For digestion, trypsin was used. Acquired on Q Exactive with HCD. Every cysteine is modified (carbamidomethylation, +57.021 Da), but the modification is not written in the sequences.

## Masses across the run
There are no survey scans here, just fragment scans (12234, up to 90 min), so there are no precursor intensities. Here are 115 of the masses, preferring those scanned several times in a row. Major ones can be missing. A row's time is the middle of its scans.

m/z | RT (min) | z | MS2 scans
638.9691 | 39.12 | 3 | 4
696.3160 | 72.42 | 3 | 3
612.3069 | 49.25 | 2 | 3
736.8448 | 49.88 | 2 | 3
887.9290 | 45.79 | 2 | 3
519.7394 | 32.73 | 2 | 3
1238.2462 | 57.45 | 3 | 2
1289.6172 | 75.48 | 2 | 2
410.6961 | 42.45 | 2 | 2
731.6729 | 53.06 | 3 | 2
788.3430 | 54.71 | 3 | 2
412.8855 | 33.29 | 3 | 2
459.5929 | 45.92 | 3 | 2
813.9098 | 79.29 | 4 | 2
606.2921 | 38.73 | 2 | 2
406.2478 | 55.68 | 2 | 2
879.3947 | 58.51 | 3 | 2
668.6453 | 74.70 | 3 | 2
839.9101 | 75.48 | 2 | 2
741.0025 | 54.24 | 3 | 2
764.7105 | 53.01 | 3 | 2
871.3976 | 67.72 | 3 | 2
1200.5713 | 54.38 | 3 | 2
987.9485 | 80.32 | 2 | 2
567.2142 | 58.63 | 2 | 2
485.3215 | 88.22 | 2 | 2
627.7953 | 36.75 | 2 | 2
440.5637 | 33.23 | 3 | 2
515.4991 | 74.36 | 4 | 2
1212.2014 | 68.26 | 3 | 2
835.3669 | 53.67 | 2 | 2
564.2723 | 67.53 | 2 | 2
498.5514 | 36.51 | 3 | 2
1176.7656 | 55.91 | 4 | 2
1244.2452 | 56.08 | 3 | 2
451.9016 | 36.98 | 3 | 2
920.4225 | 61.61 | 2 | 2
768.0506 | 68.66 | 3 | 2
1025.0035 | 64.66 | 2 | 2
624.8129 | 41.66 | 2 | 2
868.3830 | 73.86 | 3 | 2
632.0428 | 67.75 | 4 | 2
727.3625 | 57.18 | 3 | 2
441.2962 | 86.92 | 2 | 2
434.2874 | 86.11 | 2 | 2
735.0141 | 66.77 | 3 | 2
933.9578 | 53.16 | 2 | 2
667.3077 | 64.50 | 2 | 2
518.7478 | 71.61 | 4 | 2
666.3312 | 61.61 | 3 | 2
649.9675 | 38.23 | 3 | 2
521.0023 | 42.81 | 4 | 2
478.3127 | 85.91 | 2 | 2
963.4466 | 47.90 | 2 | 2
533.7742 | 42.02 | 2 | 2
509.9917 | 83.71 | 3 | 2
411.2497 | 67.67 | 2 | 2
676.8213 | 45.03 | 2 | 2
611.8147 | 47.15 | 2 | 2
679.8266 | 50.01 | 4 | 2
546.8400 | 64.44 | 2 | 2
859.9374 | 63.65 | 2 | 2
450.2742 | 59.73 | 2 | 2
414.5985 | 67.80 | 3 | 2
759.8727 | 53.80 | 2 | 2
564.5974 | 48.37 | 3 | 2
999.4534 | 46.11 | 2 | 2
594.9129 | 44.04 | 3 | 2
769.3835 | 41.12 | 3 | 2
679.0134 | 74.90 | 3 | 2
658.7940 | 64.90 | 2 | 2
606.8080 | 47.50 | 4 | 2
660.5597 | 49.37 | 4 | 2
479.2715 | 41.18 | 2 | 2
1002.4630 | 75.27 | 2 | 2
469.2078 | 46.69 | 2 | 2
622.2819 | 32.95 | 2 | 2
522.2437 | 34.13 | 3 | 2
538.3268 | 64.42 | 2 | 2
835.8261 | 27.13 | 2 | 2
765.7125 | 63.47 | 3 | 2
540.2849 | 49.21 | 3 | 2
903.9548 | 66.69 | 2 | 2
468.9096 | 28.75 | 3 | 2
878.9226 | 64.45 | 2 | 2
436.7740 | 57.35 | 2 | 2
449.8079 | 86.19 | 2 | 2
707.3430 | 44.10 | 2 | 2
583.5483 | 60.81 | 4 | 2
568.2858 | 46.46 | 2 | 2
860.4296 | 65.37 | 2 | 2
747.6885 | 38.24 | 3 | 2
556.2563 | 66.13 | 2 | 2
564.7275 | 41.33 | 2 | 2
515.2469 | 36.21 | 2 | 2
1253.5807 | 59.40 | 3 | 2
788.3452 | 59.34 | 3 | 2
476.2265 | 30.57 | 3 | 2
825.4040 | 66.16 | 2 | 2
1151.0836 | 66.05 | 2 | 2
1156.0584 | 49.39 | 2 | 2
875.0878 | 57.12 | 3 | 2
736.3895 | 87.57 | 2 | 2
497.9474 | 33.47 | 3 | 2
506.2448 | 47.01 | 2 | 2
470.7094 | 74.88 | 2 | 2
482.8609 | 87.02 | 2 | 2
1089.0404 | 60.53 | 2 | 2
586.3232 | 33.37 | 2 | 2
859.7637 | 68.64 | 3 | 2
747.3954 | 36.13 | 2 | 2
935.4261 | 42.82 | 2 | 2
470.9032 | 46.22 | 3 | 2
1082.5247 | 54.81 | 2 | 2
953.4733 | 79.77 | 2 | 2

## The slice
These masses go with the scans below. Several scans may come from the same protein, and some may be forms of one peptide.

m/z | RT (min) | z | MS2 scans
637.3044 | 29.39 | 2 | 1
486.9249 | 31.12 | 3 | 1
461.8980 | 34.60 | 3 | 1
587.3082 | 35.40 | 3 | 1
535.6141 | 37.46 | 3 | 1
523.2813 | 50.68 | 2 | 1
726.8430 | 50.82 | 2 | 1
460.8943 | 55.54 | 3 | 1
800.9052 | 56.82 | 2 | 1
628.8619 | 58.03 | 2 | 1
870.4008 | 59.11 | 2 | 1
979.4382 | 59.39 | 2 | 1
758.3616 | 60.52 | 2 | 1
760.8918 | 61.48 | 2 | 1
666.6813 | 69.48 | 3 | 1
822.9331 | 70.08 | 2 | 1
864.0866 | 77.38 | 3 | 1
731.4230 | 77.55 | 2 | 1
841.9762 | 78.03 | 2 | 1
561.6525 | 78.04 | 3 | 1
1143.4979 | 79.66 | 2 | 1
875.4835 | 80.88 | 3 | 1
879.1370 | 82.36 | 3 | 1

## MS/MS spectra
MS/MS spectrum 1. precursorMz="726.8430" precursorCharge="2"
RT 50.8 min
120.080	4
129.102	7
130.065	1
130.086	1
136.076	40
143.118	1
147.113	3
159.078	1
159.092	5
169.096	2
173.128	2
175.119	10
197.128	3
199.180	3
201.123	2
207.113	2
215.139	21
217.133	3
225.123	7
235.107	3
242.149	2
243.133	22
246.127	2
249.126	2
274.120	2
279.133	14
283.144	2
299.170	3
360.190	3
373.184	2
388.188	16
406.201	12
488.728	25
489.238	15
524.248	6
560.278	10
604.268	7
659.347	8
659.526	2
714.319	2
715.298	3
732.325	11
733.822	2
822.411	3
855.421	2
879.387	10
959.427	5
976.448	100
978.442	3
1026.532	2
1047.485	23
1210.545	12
Rank 1: ELYAPFQDNAER, probability 99%
Assigned peaks:
120.08 imm. F
136.08 imm. Y
169.10 int(AP)
175.12 y1
207.11 int(YA-CO)
215.14 a2
225.12 b2-H2O
235.11 int(YA)
243.13 b2
373.18 int(PFQ)
388.19 b3-H2O
406.20 b3
488.73 y8^2+
489.24 y4
524.25 y9^2+
604.27 y5
714.32 y6-H2O
715.30 y6-NH3
732.33 y6
879.39 y7
959.43 y8-NH3
976.45 y8
1047.49 y9
1210.55 y10

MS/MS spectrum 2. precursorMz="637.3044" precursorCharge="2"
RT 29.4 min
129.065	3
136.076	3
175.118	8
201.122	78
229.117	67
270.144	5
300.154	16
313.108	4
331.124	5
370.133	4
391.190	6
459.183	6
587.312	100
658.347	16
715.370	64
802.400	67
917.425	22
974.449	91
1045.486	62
Rank 1: DLAGDSGAPVSER, probability 99%
Assigned peaks:
129.07 int(AG)
175.12 y1
201.12 a2
229.12 b2
300.15 b3
331.12 int(AGDS)
391.19 y3
587.31 y5
658.35 y6
715.37 y7
802.40 y8
917.43 y9
974.45 y10
1045.49 y11

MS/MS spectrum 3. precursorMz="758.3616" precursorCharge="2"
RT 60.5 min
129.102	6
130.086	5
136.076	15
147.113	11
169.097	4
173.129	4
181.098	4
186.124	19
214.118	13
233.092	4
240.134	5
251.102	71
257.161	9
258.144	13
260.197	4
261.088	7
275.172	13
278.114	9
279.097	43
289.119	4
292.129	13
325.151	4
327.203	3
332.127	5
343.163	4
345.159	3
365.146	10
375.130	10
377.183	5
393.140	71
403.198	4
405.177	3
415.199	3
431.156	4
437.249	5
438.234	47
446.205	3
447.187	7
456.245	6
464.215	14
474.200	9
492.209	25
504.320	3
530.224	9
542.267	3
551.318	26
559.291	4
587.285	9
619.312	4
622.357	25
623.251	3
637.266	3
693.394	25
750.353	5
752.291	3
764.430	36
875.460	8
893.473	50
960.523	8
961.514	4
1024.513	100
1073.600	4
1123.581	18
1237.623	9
Rank 1: DYNVMEAAALYQK, probability 99%
Assigned peaks:
129.10 y1-H2O
130.09 y1-NH3
136.08 imm. Y
147.11 y1
186.12 int(NV-CO)
214.12 int(NV)
251.10 a2
257.16 y2-H2O
258.14 y2-NH3
261.09 b2-H2O
275.17 y2
278.11 int(YN)
279.10 b2
292.13 int(YQ)
327.20 int(AAAL)
332.13 int(MEA)
343.16 int(EAAA)
345.16 int(NVM)
365.15 a3
375.13 b3-H2O
377.18 int(YNV)
393.14 b3
438.23 y3
464.22 a4
474.20 b4-H2O
492.21 b4
551.32 y4
619.31 y11^2+
622.36 y5
623.25 b5
693.39 y6
752.29 b6
764.43 y7
875.46 y8-H2O
893.47 y8
1024.51 y9
1123.58 y10
1237.62 y11

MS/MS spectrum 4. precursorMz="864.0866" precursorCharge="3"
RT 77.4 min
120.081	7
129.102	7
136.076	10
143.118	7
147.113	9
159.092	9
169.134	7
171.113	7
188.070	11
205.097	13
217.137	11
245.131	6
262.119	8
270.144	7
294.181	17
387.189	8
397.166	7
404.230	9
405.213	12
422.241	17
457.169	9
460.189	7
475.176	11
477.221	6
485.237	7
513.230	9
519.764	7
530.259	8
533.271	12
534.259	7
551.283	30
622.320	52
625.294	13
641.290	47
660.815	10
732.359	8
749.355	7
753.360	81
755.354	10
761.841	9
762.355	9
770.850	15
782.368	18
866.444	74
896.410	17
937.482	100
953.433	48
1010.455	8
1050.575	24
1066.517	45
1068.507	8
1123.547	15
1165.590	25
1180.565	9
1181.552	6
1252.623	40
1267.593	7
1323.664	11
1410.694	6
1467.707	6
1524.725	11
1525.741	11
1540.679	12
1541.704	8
Rank 1: IMMHQPSAGIGGSASDIAIMAEQFK, probability 99%
Assigned peaks:
120.08 imm. F
129.10 y1-H2O
143.12 int(GI-CO)
147.11 y1
171.11 int(GI)
217.14 a2
245.13 b2
294.18 y2
387.19 int(ASDI)
397.17 int(MHQ)
404.23 y3-H2O
405.21 y3-NH3
422.24 y3
460.19 int(MAEQ)
477.22 b9^2+
485.24 a4
513.23 b4
533.27 y4-H2O
534.26 y4-NH3
551.28 y4
622.32 y5
625.29 b13-H2O^2+
641.29 b5
660.82 b14-H2O^2+
753.36 y6
761.84 b16-H2O^2+
770.85 b16^2+
866.44 y7
896.41 b8
937.48 y8
953.43 b9
1050.58 y9
1066.52 b10
1123.55 b11
1165.59 y10
1180.57 b12
1252.62 y11
1267.59 b13
1323.66 y12
1410.69 y13
1467.71 y14
1524.73 y15
1525.74 y15 13C
1540.68 b16

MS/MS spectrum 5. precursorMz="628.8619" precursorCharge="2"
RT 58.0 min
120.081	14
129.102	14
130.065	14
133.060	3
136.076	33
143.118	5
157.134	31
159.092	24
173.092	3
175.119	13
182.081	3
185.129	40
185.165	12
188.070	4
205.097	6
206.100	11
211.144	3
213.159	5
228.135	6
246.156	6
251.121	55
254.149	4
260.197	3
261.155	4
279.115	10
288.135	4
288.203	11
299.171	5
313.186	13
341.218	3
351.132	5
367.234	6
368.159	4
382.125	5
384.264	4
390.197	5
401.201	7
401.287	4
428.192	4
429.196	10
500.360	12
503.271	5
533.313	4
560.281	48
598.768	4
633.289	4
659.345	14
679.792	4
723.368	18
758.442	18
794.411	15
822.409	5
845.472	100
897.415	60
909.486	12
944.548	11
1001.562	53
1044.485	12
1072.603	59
Rank 1: ALAGVSEEVLLR, probability 99%
Assigned peaks:
157.13 a2
175.12 y1
185.13 b2
185.17 int(VL-CO)
213.16 int(VL)
228.14 int(AGV)
288.20 y2
313.19 b4
341.22 int(LAGV)
384.26 y3-NH3
401.29 y3
500.36 y4
758.44 y6
845.47 y7
944.55 y8
1001.56 y9
1072.60 y10

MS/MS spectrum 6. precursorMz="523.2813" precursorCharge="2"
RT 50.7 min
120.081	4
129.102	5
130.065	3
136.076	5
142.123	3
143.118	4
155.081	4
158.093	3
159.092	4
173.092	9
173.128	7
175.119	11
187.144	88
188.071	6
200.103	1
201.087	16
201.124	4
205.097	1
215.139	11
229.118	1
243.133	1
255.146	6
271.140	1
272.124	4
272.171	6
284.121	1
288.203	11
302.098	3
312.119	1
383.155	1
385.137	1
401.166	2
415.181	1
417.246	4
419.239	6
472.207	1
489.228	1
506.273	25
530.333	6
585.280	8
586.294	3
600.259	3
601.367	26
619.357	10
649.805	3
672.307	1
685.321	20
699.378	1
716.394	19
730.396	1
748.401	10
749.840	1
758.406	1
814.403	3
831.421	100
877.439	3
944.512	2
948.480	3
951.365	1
Rank 1: TIDDALELR, probability 99%
Assigned peaks:
158.09 y1-NH3
175.12 y1
187.14 a2
201.12 int(ID-CO)
215.14 b2
229.12 int(ID)
243.13 int(LE)
288.20 y2
302.10 int(DDA)
415.18 int(IDDA)
417.25 y3
530.33 y4
601.37 y5
716.39 y6
831.42 y7
944.51 y8

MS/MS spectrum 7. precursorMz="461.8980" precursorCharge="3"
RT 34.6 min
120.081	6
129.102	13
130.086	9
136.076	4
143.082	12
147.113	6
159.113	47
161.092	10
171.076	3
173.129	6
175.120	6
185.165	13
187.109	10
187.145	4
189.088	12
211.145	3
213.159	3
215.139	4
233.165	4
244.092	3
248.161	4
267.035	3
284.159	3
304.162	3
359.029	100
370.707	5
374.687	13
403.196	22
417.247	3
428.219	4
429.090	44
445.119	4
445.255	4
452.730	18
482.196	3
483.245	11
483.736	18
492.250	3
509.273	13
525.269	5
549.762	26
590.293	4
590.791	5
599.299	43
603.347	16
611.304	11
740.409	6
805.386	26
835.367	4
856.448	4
Rank 1: SVVDQDHSVLER, probability 99%
Assigned peaks:
159.11 a2
175.12 y1
187.11 b2
304.16 y2
370.71 y6^2+
417.25 y3
428.22 y7^2+
483.25 y8-H2O^2+
483.74 y8-NH3^2+
492.25 y8^2+
549.76 y9^2+
590.29 y10-H2O^2+
590.79 y10-NH3^2+
599.30 y10^2+
603.35 y5
740.41 y6

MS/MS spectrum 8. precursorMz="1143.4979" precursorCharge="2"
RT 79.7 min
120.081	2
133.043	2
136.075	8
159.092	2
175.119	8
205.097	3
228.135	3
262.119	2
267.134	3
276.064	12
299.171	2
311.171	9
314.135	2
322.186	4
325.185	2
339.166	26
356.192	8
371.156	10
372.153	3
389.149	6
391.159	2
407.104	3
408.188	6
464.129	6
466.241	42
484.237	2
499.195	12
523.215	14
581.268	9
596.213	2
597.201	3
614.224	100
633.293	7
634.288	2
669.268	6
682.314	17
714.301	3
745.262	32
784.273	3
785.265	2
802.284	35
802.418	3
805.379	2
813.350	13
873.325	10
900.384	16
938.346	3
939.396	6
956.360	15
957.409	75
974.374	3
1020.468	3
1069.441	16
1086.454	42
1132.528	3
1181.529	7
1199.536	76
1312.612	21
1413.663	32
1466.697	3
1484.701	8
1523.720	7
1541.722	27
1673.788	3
Rank 1: [Gln->pyro-Glu]-QNLCDMGATILEGSMTDGSFR, probability 99%
Assigned peaks:
120.08 imm. F
133.04 imm. C(cam)
175.12 y1
228.14 int(NL)
276.06 int(CD)
311.17 a3
322.19 y2
339.17 b3
389.15 int(LCD)
407.10 int(CDM)
464.13 int(CDMG)
466.24 y4
499.20 b4
581.27 y5
596.21 b5-H2O
597.20 b5-NH3
614.22 b5
682.31 y6
745.26 b6
784.27 b7-H2O
785.27 b7-NH3
802.28 b7
813.35 y7
873.33 b8
900.38 y8
939.40 y9-H2O
956.36 b9-H2O
957.41 y9
974.37 b9
1069.44 b10-H2O
1086.45 y10
1181.53 y11-H2O
1199.54 y11
1312.61 y12
1413.66 y13
1466.70 y14-H2O
1484.70 y14
1523.72 y15-H2O
1541.72 y15

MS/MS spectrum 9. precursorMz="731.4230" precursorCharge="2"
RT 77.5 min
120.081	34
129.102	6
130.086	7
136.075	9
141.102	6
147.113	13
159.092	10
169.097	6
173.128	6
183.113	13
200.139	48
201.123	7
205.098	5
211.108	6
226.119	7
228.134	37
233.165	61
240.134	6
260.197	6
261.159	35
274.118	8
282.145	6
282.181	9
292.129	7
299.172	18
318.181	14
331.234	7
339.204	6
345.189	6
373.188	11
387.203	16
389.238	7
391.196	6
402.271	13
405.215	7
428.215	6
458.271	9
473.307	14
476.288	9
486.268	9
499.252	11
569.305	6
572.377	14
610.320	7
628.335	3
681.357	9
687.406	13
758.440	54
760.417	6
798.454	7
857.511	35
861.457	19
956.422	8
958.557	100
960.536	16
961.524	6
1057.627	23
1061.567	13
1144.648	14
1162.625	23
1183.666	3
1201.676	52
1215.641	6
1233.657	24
Rank 1: LFGSVTVADVAAAIK, probability 90%
Assigned peaks:
120.08 imm. F
129.10 y1-H2O
130.09 y1-NH3
147.11 y1
173.13 int(VT-CO)
183.11 int(VT-H2O)
201.12 int(VT)
205.10 int(FG)
233.17 a2
260.20 y2
261.16 b2
274.12 int(FGS-H2O)
292.13 int(FGS)
318.18 b3
331.23 y3
387.20 b4-H2O
391.20 int(FGSV)
402.27 y4
405.22 b4
473.31 y5
486.27 b5-H2O
572.38 y6
687.41 y7
758.44 y8
857.51 y9
958.56 y10
1057.63 y11
1144.65 y12
1183.67 y13-H2O
1201.68 y13

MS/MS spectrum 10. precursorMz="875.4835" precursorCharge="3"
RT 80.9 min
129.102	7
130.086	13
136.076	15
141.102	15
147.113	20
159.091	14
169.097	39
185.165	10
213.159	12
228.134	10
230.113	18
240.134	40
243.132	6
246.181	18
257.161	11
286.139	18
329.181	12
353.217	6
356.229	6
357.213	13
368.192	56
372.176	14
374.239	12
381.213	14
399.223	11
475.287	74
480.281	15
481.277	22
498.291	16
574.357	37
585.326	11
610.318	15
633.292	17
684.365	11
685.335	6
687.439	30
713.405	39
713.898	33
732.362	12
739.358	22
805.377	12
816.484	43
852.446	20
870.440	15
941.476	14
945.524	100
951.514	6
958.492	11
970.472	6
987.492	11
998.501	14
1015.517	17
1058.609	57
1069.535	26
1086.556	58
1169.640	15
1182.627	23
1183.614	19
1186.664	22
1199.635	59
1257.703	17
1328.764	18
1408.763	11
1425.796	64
Rank 1: EGVLVFNQAGALPAAQLEELVTQVK, probability 99%
Assigned peaks:
129.10 y1-H2O
130.09 y1-NH3
141.10 int(PA-CO)
147.11 y1
169.10 int(PA)
185.17 int(VL-CO)
213.16 int(VL)
228.13 int(QV)
230.11 int(TQ)
240.13 int(PAA)
243.13 int(LE)
246.18 y2
286.14 b3
329.18 int(VTQ)
353.22 int(ALPA)
356.23 y3-H2O
357.21 y3-NH3
368.19 int(PAAQ)
372.18 int(LEE)
374.24 y3
381.21 b4-H2O
399.22 b4
475.29 y4
480.28 b5-H2O
481.28 int(PAAQL)
498.29 b5
574.36 y5
585.33 y10-NH3^2+
610.32 int(PAAQLE)
687.44 y6
713.41 y13^2+
816.48 y7
870.44 b8-NH3
941.48 b9-NH3
945.52 y8
958.49 b9
998.50 b10-NH3
1015.52 b10
1058.61 y9
1069.54 b11-NH3
1086.56 b11
1169.64 y10-NH3
1186.66 y10
1199.64 b12
1257.70 y11
1408.76 y13-NH3
1425.80 y13

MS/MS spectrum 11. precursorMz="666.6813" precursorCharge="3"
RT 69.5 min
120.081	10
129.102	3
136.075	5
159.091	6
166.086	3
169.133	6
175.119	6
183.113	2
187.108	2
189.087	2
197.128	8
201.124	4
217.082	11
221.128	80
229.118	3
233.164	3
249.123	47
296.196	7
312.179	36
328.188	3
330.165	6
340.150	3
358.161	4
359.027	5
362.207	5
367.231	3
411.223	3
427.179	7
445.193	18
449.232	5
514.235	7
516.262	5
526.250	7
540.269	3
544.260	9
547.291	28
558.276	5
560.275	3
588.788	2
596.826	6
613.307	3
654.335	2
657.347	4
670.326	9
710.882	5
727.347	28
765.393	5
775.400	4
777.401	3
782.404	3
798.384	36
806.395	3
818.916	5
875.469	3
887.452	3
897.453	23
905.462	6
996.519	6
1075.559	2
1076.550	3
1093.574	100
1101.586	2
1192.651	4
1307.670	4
Rank 1: TFISELDVPVVAGGVSDHR, probability 99%
Assigned peaks:
120.08 imm. F
169.13 int(VP-CO)
175.12 y1
183.11 int(IS-H2O)
187.11 int(VS)
189.09 int(SE-CO)
197.13 int(VP)
201.12 int(IS)
217.08 int(SE)
221.13 a2
229.12 int(LD)
249.12 b2
296.20 int(VPV)
312.18 y2
328.19 int(LDV)
330.17 int(ISE)
340.15 int(ELD-H2O)
358.16 int(ELD)
362.21 b3
367.23 int(PVVA)
411.22 int(DVPV)
445.19 int(SELD)
514.24 y4
547.29 y11^2+
560.28 b5-H2O
596.83 y12^2+
613.31 y5
654.34 y13^2+
670.33 y6
710.88 y14^2+
727.35 y7
775.40 y15^2+
798.38 y8
806.40 b7
818.92 y16^2+
875.47 y17^2+
887.45 b8-H2O
897.45 y9
905.46 b8
996.52 y10
1075.56 y11-H2O
1076.55 y11-NH3
1093.57 y11
1101.59 b10
1192.65 y12
1307.67 y13

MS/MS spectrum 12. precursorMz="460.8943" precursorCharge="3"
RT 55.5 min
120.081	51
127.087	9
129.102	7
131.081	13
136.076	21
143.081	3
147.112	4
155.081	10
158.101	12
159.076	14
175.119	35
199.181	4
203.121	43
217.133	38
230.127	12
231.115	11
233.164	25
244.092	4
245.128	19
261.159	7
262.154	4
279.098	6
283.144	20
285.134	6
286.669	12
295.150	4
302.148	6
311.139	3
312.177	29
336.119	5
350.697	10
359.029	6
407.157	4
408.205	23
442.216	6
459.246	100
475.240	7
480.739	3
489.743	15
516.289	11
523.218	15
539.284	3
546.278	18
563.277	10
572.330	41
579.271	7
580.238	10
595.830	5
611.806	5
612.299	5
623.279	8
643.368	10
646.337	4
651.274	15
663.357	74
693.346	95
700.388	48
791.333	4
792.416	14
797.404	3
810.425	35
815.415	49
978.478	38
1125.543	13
Rank 1: TGPFYDGAIFHR, probability 99%
Assigned peaks:
120.08 imm. F
127.09 int(GP-CO)
131.08 a2
136.08 imm. Y
155.08 int(GP)
159.08 b2
175.12 y1
217.13 int(PF-CO)
230.13 y3^2+
233.16 int(IF-CO)
244.09 int(DGA)
245.13 int(PF)
261.16 int(IF)
279.10 int(YD)
283.14 int(FY-CO)
285.13 int(FH)
286.67 y4^2+
295.15 y2-NH3
302.15 int(GPF)
311.14 int(FY)
312.18 y2
336.12 int(YDG)
350.70 y6^2+
407.16 int(YDGA)
408.21 y10^3+
442.22 y3-NH3
459.25 y3
480.74 y8-H2O^2+
489.74 y8^2+
523.22 int(PFYD)
563.28 y9^2+
572.33 y4
580.24 int(PFYDG)
611.81 y10^2+
643.37 y5
651.27 int(PFYDGA)
700.39 y6
791.33 b8-H2O
797.40 y7-H2O
815.42 y7
978.48 y8
1125.54 y9

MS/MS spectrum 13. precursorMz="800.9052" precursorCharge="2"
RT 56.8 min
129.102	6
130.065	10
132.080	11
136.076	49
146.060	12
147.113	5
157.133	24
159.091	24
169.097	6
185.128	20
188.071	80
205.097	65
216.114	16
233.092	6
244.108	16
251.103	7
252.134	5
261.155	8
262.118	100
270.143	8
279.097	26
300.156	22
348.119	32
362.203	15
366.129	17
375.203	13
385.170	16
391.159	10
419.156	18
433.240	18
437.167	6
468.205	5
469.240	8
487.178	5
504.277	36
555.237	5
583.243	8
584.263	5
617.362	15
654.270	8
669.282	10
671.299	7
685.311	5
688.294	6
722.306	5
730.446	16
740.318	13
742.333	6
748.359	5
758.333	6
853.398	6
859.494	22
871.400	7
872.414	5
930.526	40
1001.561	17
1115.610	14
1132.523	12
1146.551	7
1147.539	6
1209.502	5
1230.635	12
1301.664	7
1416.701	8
Rank 1: ALDADNAAELIAATNK, probability 90%
Assigned peaks:
129.10 y1-H2O
147.11 y1
157.13 a2
185.13 b2
261.16 y2
300.16 b3
362.20 y3
433.24 y4
468.21 b5-H2O
504.28 y5
617.36 y6
654.27 b7-NH3
671.30 b7
730.45 y7
742.33 b8
859.49 y8
930.53 y9
1001.56 y10
1115.61 y11
1230.64 y12
1301.66 y13
1416.70 y14

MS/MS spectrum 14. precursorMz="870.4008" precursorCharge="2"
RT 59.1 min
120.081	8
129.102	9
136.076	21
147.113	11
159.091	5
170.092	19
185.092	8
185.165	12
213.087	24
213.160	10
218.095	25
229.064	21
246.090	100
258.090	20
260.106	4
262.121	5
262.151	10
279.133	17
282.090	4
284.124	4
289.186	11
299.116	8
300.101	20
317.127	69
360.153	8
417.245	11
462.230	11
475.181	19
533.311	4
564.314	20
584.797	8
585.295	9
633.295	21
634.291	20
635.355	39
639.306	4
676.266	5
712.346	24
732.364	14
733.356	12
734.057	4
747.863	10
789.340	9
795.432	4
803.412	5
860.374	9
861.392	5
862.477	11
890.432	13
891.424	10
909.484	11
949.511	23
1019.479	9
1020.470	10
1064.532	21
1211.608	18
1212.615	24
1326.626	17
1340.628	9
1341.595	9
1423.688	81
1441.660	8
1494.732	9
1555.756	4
Rank 1: NMAPDFDSNIAFQAAK, probability 90%
Assigned peaks:
120.08 imm. F
129.10 y1-H2O
147.11 y1
185.09 int(PD-CO)
213.09 int(PD)
218.10 a2
229.06 b2-NH3
246.09 b2
284.12 int(APD)
289.19 y3
299.12 b3-H2O
300.10 b3-NH3
317.13 b3
360.15 int(PDF)
417.25 y4
475.18 int(PDFD)
564.31 y5
635.36 y6
712.35 y13^2+
747.86 y14^2+
861.39 p-H2O^2+
862.48 y8
949.51 y9
1064.53 y10
1211.61 y11
1212.62 y11 13C
1326.63 y12
1423.69 y13
1494.73 y14

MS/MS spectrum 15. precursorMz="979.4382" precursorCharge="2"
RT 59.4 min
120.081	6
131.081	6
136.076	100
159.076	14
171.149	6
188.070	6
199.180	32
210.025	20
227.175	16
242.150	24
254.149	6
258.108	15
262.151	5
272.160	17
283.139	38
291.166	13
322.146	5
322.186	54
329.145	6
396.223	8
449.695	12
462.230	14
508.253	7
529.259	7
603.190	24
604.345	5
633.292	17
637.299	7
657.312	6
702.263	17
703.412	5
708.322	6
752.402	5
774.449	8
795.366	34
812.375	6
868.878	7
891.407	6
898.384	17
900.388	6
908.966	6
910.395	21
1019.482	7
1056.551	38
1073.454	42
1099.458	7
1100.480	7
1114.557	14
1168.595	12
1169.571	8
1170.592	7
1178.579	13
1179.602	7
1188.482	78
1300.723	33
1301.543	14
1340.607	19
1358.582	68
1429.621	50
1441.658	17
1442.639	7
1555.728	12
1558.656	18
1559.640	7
Rank 1: SALQEAGIDYDSAEADFR, probability 99%
Assigned peaks:
120.08 imm. F
131.08 a2
136.08 imm. Y
159.08 b2
242.15 int(LQ)
254.15 b3-H2O
258.11 int(QE)
272.16 b3
322.19 y2
329.15 int(QEA)
508.25 y4
529.26 b5
637.30 y5
657.31 b7
708.32 y6
752.40 b8-H2O
795.37 y7
891.41 y16-H2O^2+
910.40 y8
1073.45 y9
1188.48 y10
1301.54 y11
1358.58 y12
1429.62 y13
1558.66 y14

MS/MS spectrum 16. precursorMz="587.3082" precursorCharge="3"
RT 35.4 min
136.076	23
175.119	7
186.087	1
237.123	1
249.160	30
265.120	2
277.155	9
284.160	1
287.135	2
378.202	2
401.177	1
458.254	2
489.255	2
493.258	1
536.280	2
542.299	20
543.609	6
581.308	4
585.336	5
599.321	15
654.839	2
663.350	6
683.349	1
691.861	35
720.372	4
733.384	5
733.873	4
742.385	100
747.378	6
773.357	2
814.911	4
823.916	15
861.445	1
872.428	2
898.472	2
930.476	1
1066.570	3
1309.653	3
Rank 1: LYTGQNPASSRPLAER, probability 99%
Assigned peaks:
136.08 imm. Y
175.12 y1
186.09 int(GQ)
237.12 int(YT-CO)
249.16 a2
265.12 int(YT)
277.16 b2
287.14 y2-NH3
378.20 b3
401.18 int(TGQN)
458.25 y8^2+
542.30 y10^2+
581.31 p-H2O^3+
585.34 y5
599.32 y11^2+
654.84 y12-NH3^2+
663.35 y12^2+
683.35 y13-NH3^2+
691.86 y13^2+
720.37 b14-NH3^2+
733.38 y14-H2O^2+
733.87 y14-NH3^2+
742.39 y14^2+
814.91 y15-H2O^2+
823.92 y15^2+
898.47 y8-NH3
1066.57 y10-NH3

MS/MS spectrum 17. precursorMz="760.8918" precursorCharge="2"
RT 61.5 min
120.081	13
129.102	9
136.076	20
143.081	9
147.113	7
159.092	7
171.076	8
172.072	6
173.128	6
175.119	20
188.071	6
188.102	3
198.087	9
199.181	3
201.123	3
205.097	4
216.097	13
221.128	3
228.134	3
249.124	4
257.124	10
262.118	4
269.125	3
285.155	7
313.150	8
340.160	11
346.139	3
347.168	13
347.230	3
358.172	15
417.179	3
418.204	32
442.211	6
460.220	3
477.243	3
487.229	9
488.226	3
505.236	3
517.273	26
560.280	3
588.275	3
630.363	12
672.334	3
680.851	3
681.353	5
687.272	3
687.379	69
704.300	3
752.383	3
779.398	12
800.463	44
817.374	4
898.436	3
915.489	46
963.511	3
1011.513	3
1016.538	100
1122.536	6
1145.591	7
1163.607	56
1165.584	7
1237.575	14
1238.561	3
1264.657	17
Rank 1: AANTFTDLGLVAGDR, probability 99%
Assigned peaks:
120.08 imm. F
143.08 b2
175.12 y1
188.10 int(NT-CO)
198.09 int(NT-H2O)
216.10 int(NT)
221.13 int(TF-CO)
228.13 int(VAG)
249.12 int(TF)
257.12 b3
340.16 b4-H2O
347.17 y3
358.17 b4
418.20 y4
477.24 a5
487.23 b5-H2O
505.24 b5
517.27 y5
588.28 b6-H2O
630.36 y6
680.85 y13-H2O^2+
687.38 y7
800.46 y8
817.37 b8-NH3
915.49 y9
1016.54 y10
1145.59 y11-H2O
1163.61 y11
1264.66 y12

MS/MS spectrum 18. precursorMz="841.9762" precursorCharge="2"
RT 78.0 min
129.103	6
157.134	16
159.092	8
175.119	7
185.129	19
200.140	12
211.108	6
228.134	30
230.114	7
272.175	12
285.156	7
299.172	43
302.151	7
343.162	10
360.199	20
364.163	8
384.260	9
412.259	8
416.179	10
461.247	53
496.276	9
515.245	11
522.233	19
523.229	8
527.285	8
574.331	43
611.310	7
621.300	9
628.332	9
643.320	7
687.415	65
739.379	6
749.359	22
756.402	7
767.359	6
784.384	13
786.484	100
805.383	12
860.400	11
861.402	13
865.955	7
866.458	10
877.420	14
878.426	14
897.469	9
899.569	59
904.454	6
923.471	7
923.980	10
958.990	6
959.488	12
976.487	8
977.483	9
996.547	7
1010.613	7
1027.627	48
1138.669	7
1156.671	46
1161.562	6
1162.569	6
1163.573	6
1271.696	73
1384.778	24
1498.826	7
Rank 1: ALNLDEQIVLITGGAR, probability 99%
Assigned peaks:
157.13 a2
175.12 y1
185.13 b2
200.14 int(LN-CO)
228.13 int(LN)
299.17 b3
343.16 int(NLD)
360.20 y4
384.26 a4
412.26 b4
461.25 y5
527.29 b5
574.33 y6
687.42 y7
767.36 b7-NH3
784.38 b7
786.48 y8
897.47 b8
899.57 y9
1027.63 y10
1138.67 y11-H2O
1156.67 y11
1271.70 y12
1384.78 y13
1498.83 y14
Likely interfering peptide: AGDTAVIYGIGGLGINAVQGAVSAGCK, charge 3, m/z 840.44; its peaks: y3 364.16, b5 416.18, b6 515.25, y5 522.23, y6 621.30, b7 628.33, y8 749.36, y9 877.42, y10 976.49, y12 1161.56

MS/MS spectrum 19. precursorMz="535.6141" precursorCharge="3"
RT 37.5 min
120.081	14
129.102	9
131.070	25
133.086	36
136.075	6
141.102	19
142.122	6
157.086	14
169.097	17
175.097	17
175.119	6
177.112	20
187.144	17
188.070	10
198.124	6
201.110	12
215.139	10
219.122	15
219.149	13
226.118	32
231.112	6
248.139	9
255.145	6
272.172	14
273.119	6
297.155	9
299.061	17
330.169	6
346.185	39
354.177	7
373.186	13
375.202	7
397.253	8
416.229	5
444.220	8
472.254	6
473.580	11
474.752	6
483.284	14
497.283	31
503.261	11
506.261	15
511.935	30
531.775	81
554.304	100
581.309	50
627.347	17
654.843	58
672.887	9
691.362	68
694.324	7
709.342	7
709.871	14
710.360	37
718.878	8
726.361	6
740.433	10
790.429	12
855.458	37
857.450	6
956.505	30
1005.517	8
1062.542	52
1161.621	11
Rank 1: APQFVGGGTVHGPQPR, probability 99%
Assigned peaks:
120.08 imm. F
141.10 a2
169.10 b2
175.12 y1
198.12 int(PQ-CO)
226.12 int(PQ)
255.15 y2-NH3
272.17 y2
273.12 int(GGGT)
297.16 b3
346.19 y6^2+
373.19 int(PQF)
375.20 int(QFV)
416.23 a4
444.22 b4
472.25 int(PQFV)
474.75 y9^2+
497.28 y4
503.26 y10^2+
511.94 y15^3+
531.78 y11^2+
554.30 y5
581.31 y12^2+
654.84 y13^2+
691.36 y6
709.87 y14-H2O^2+
710.36 y14-NH3^2+
718.88 y14^2+
790.43 y7
1005.52 y10
1062.54 y11
1161.62 y12

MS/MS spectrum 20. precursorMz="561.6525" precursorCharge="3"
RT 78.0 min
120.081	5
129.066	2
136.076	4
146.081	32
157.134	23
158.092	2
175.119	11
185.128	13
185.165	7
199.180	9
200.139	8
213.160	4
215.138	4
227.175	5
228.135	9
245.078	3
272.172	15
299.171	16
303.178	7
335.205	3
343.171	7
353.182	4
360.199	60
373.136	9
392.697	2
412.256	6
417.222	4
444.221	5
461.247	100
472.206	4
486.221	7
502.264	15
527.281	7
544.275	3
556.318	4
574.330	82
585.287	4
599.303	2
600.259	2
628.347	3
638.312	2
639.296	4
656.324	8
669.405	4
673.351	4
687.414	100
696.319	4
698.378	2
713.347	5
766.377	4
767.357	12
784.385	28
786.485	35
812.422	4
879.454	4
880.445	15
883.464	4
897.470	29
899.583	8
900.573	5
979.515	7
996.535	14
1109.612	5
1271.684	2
The same neutral mass as scan 18, at another charge and at about the same time. Recurring here: that scan's b8, y1, y4, y5, y6, y7, y8 and y12.
Rank 1: ALNLDEQIVLITGGAR, probability 99%
Assigned peaks:
129.07 int(GA)
157.13 a2
158.09 y1-NH3
175.12 y1
185.13 b2
185.17 int(IV-CO)
199.18 int(LI-CO)
200.14 int(LN-CO)
213.16 int(IV)
215.14 int(IT)
227.18 int(LI)
228.14 int(LN)
245.08 int(DE)
299.17 b3
303.18 y3
335.21 y7-H2O^2+
343.17 y4-NH3
360.20 y4
373.14 int(DEQ)
412.26 b4
444.22 y5-NH3
461.25 y5
472.21 int(NLDE)
486.22 int(LDEQ)
527.28 b5
556.32 y6-H2O
574.33 y6
638.31 b6-H2O
639.30 b6-NH3
656.32 b6
669.41 y7-H2O
687.41 y7
766.38 b7-H2O
767.36 b7-NH3
784.39 b7
786.49 y8
879.45 b8-H2O
880.45 b8-NH3
897.47 b8
979.52 b9-NH3
996.54 b9
1109.61 b10
1271.68 y12

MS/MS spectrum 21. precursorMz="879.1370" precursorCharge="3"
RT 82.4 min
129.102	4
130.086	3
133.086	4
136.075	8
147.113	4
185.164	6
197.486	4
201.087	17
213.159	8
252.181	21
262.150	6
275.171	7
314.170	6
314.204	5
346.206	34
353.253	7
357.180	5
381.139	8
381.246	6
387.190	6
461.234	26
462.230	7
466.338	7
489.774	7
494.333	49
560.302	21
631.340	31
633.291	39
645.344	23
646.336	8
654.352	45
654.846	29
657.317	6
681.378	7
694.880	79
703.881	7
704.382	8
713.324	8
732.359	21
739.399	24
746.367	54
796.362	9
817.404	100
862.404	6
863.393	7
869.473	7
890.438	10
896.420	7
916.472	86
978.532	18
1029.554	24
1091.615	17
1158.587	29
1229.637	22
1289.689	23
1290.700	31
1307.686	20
Rank 1: LGPLINQNQLDTVAELVADAVDAGAK, probability 99%
Assigned peaks:
129.10 y1-H2O
130.09 y1-NH3
147.11 y1
185.16 int(LV-CO)
201.09 int(AE)
213.16 int(LV)
275.17 y3
314.17 int(AEL)
346.21 y4
353.25 a4
381.25 b4
461.23 y5
466.34 a5
494.33 b5
560.30 y6
631.34 y7
746.37 y8
817.40 y9
916.47 y10
978.53 b9
1029.55 y11
1091.62 b10
1158.59 y12
1229.64 y13
1289.69 b12-H2O
1290.70 b12-H2O 13C
1307.69 b12

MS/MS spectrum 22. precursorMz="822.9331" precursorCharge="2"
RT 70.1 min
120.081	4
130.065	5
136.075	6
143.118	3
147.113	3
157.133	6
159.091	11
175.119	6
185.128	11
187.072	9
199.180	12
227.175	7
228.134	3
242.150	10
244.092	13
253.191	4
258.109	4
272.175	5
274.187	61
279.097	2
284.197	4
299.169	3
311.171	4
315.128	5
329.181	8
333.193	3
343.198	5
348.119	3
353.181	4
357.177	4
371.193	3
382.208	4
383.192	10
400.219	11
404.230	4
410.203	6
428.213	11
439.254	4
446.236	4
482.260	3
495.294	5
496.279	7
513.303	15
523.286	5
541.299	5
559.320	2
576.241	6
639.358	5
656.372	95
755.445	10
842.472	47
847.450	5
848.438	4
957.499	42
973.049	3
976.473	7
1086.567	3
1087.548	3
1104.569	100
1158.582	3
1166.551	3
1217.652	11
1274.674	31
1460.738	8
Rank 1: LAGEGIFDSVPIGDVR, probability 99%
Assigned peaks:
120.08 imm. F
157.13 a2
175.12 y1
185.13 b2
187.07 int(GE)
242.15 b3
244.09 int(GEG)
258.11 int(AGE)
274.19 y2
315.13 int(AGEG)
343.20 a4
353.18 b4-H2O
357.18 int(GEGI)
371.19 b4
383.19 int(PIGD)
400.22 a5
410.20 b5-H2O
428.21 b5
446.24 y4
482.26 int(PIGDV)
513.30 a6
523.29 b6-H2O
541.30 b6
559.32 y5
656.37 y6
755.45 y7
842.47 y8
957.50 y9
1087.55 y10-NH3
1104.57 y10
1217.65 y11
1274.67 y12
1460.74 y14

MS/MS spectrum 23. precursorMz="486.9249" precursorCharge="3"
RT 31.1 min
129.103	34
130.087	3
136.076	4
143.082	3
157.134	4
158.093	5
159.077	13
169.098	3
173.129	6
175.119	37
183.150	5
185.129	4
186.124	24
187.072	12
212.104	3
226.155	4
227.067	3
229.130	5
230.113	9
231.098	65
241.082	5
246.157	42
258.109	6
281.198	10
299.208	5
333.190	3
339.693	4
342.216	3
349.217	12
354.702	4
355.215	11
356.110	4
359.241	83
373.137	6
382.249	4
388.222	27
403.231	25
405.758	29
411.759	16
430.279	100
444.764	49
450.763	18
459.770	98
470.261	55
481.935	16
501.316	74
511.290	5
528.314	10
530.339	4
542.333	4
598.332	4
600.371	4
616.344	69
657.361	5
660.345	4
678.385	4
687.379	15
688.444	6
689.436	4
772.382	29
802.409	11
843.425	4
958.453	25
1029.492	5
Rank 1: GKITQEDADAAIAR, probability 99%
Assigned peaks:
143.08 int(AA)
157.13 int(AI-CO)
158.09 y1-NH3
159.08 int(DA-CO)
169.10 b2-NH3
175.12 y1
185.13 int(AI)
186.12 b2
187.07 int(DA)
212.10 int(TQ-H2O)
229.13 y2-NH3
230.11 int(TQ)
246.16 y2
258.11 int(QE)
281.20 b3-H2O
299.21 b3
342.22 y3-NH3
359.24 y3
373.14 int(QED)
382.25 b4-H2O
430.28 y4
501.32 y5
511.29 b5-NH3
528.31 b5
598.33 y6-H2O
616.34 y6
657.36 b6
687.38 y7
772.38 b7
802.41 y8
843.43 b8
958.45 b9
1029.49 b10

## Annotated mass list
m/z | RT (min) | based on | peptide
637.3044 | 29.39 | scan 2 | DLAGDSGAPVSER
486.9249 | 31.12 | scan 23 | GKITQEDADAAIAR
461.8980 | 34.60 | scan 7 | SVVDQDHSVLER
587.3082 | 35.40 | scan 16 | LYTGQNPASSRPLAER
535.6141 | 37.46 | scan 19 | APQFVGGGTVHGPQPR
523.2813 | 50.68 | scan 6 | TIDDALELR
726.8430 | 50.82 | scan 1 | ELYAPFQDNAER
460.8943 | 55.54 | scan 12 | TGPFYDGAIFHR
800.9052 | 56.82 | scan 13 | ALDADNAAELIAATNK
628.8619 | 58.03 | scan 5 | ALAGVSEEVLLR
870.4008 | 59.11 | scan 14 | NMAPDFDSNIAFQAAK
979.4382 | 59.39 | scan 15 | SALQEAGIDYDSAEADFR
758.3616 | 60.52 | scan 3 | DYNVMEAAALYQK
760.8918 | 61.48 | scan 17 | AANTFTDLGLVAGDR
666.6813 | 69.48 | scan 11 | TFISELDVPVVAGGVSDHR
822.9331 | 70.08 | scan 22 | LAGEGIFDSVPIGDVR
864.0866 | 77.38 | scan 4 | IMMHQPSAGIGGSASDIAIMAEQFK
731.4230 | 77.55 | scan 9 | LFGSVTVADVAAAIK
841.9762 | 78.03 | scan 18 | ALNLDEQIVLITGGAR
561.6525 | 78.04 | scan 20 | ALNLDEQIVLITGGAR
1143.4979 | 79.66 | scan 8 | [Gln->pyro-Glu]-QNLCDMGATILEGSMTDGSFR
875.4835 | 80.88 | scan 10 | EGVLVFNQAGALPAAQLEELVTQVK
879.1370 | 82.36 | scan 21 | LGPLINQNQLDTVAELVADAVDAGAK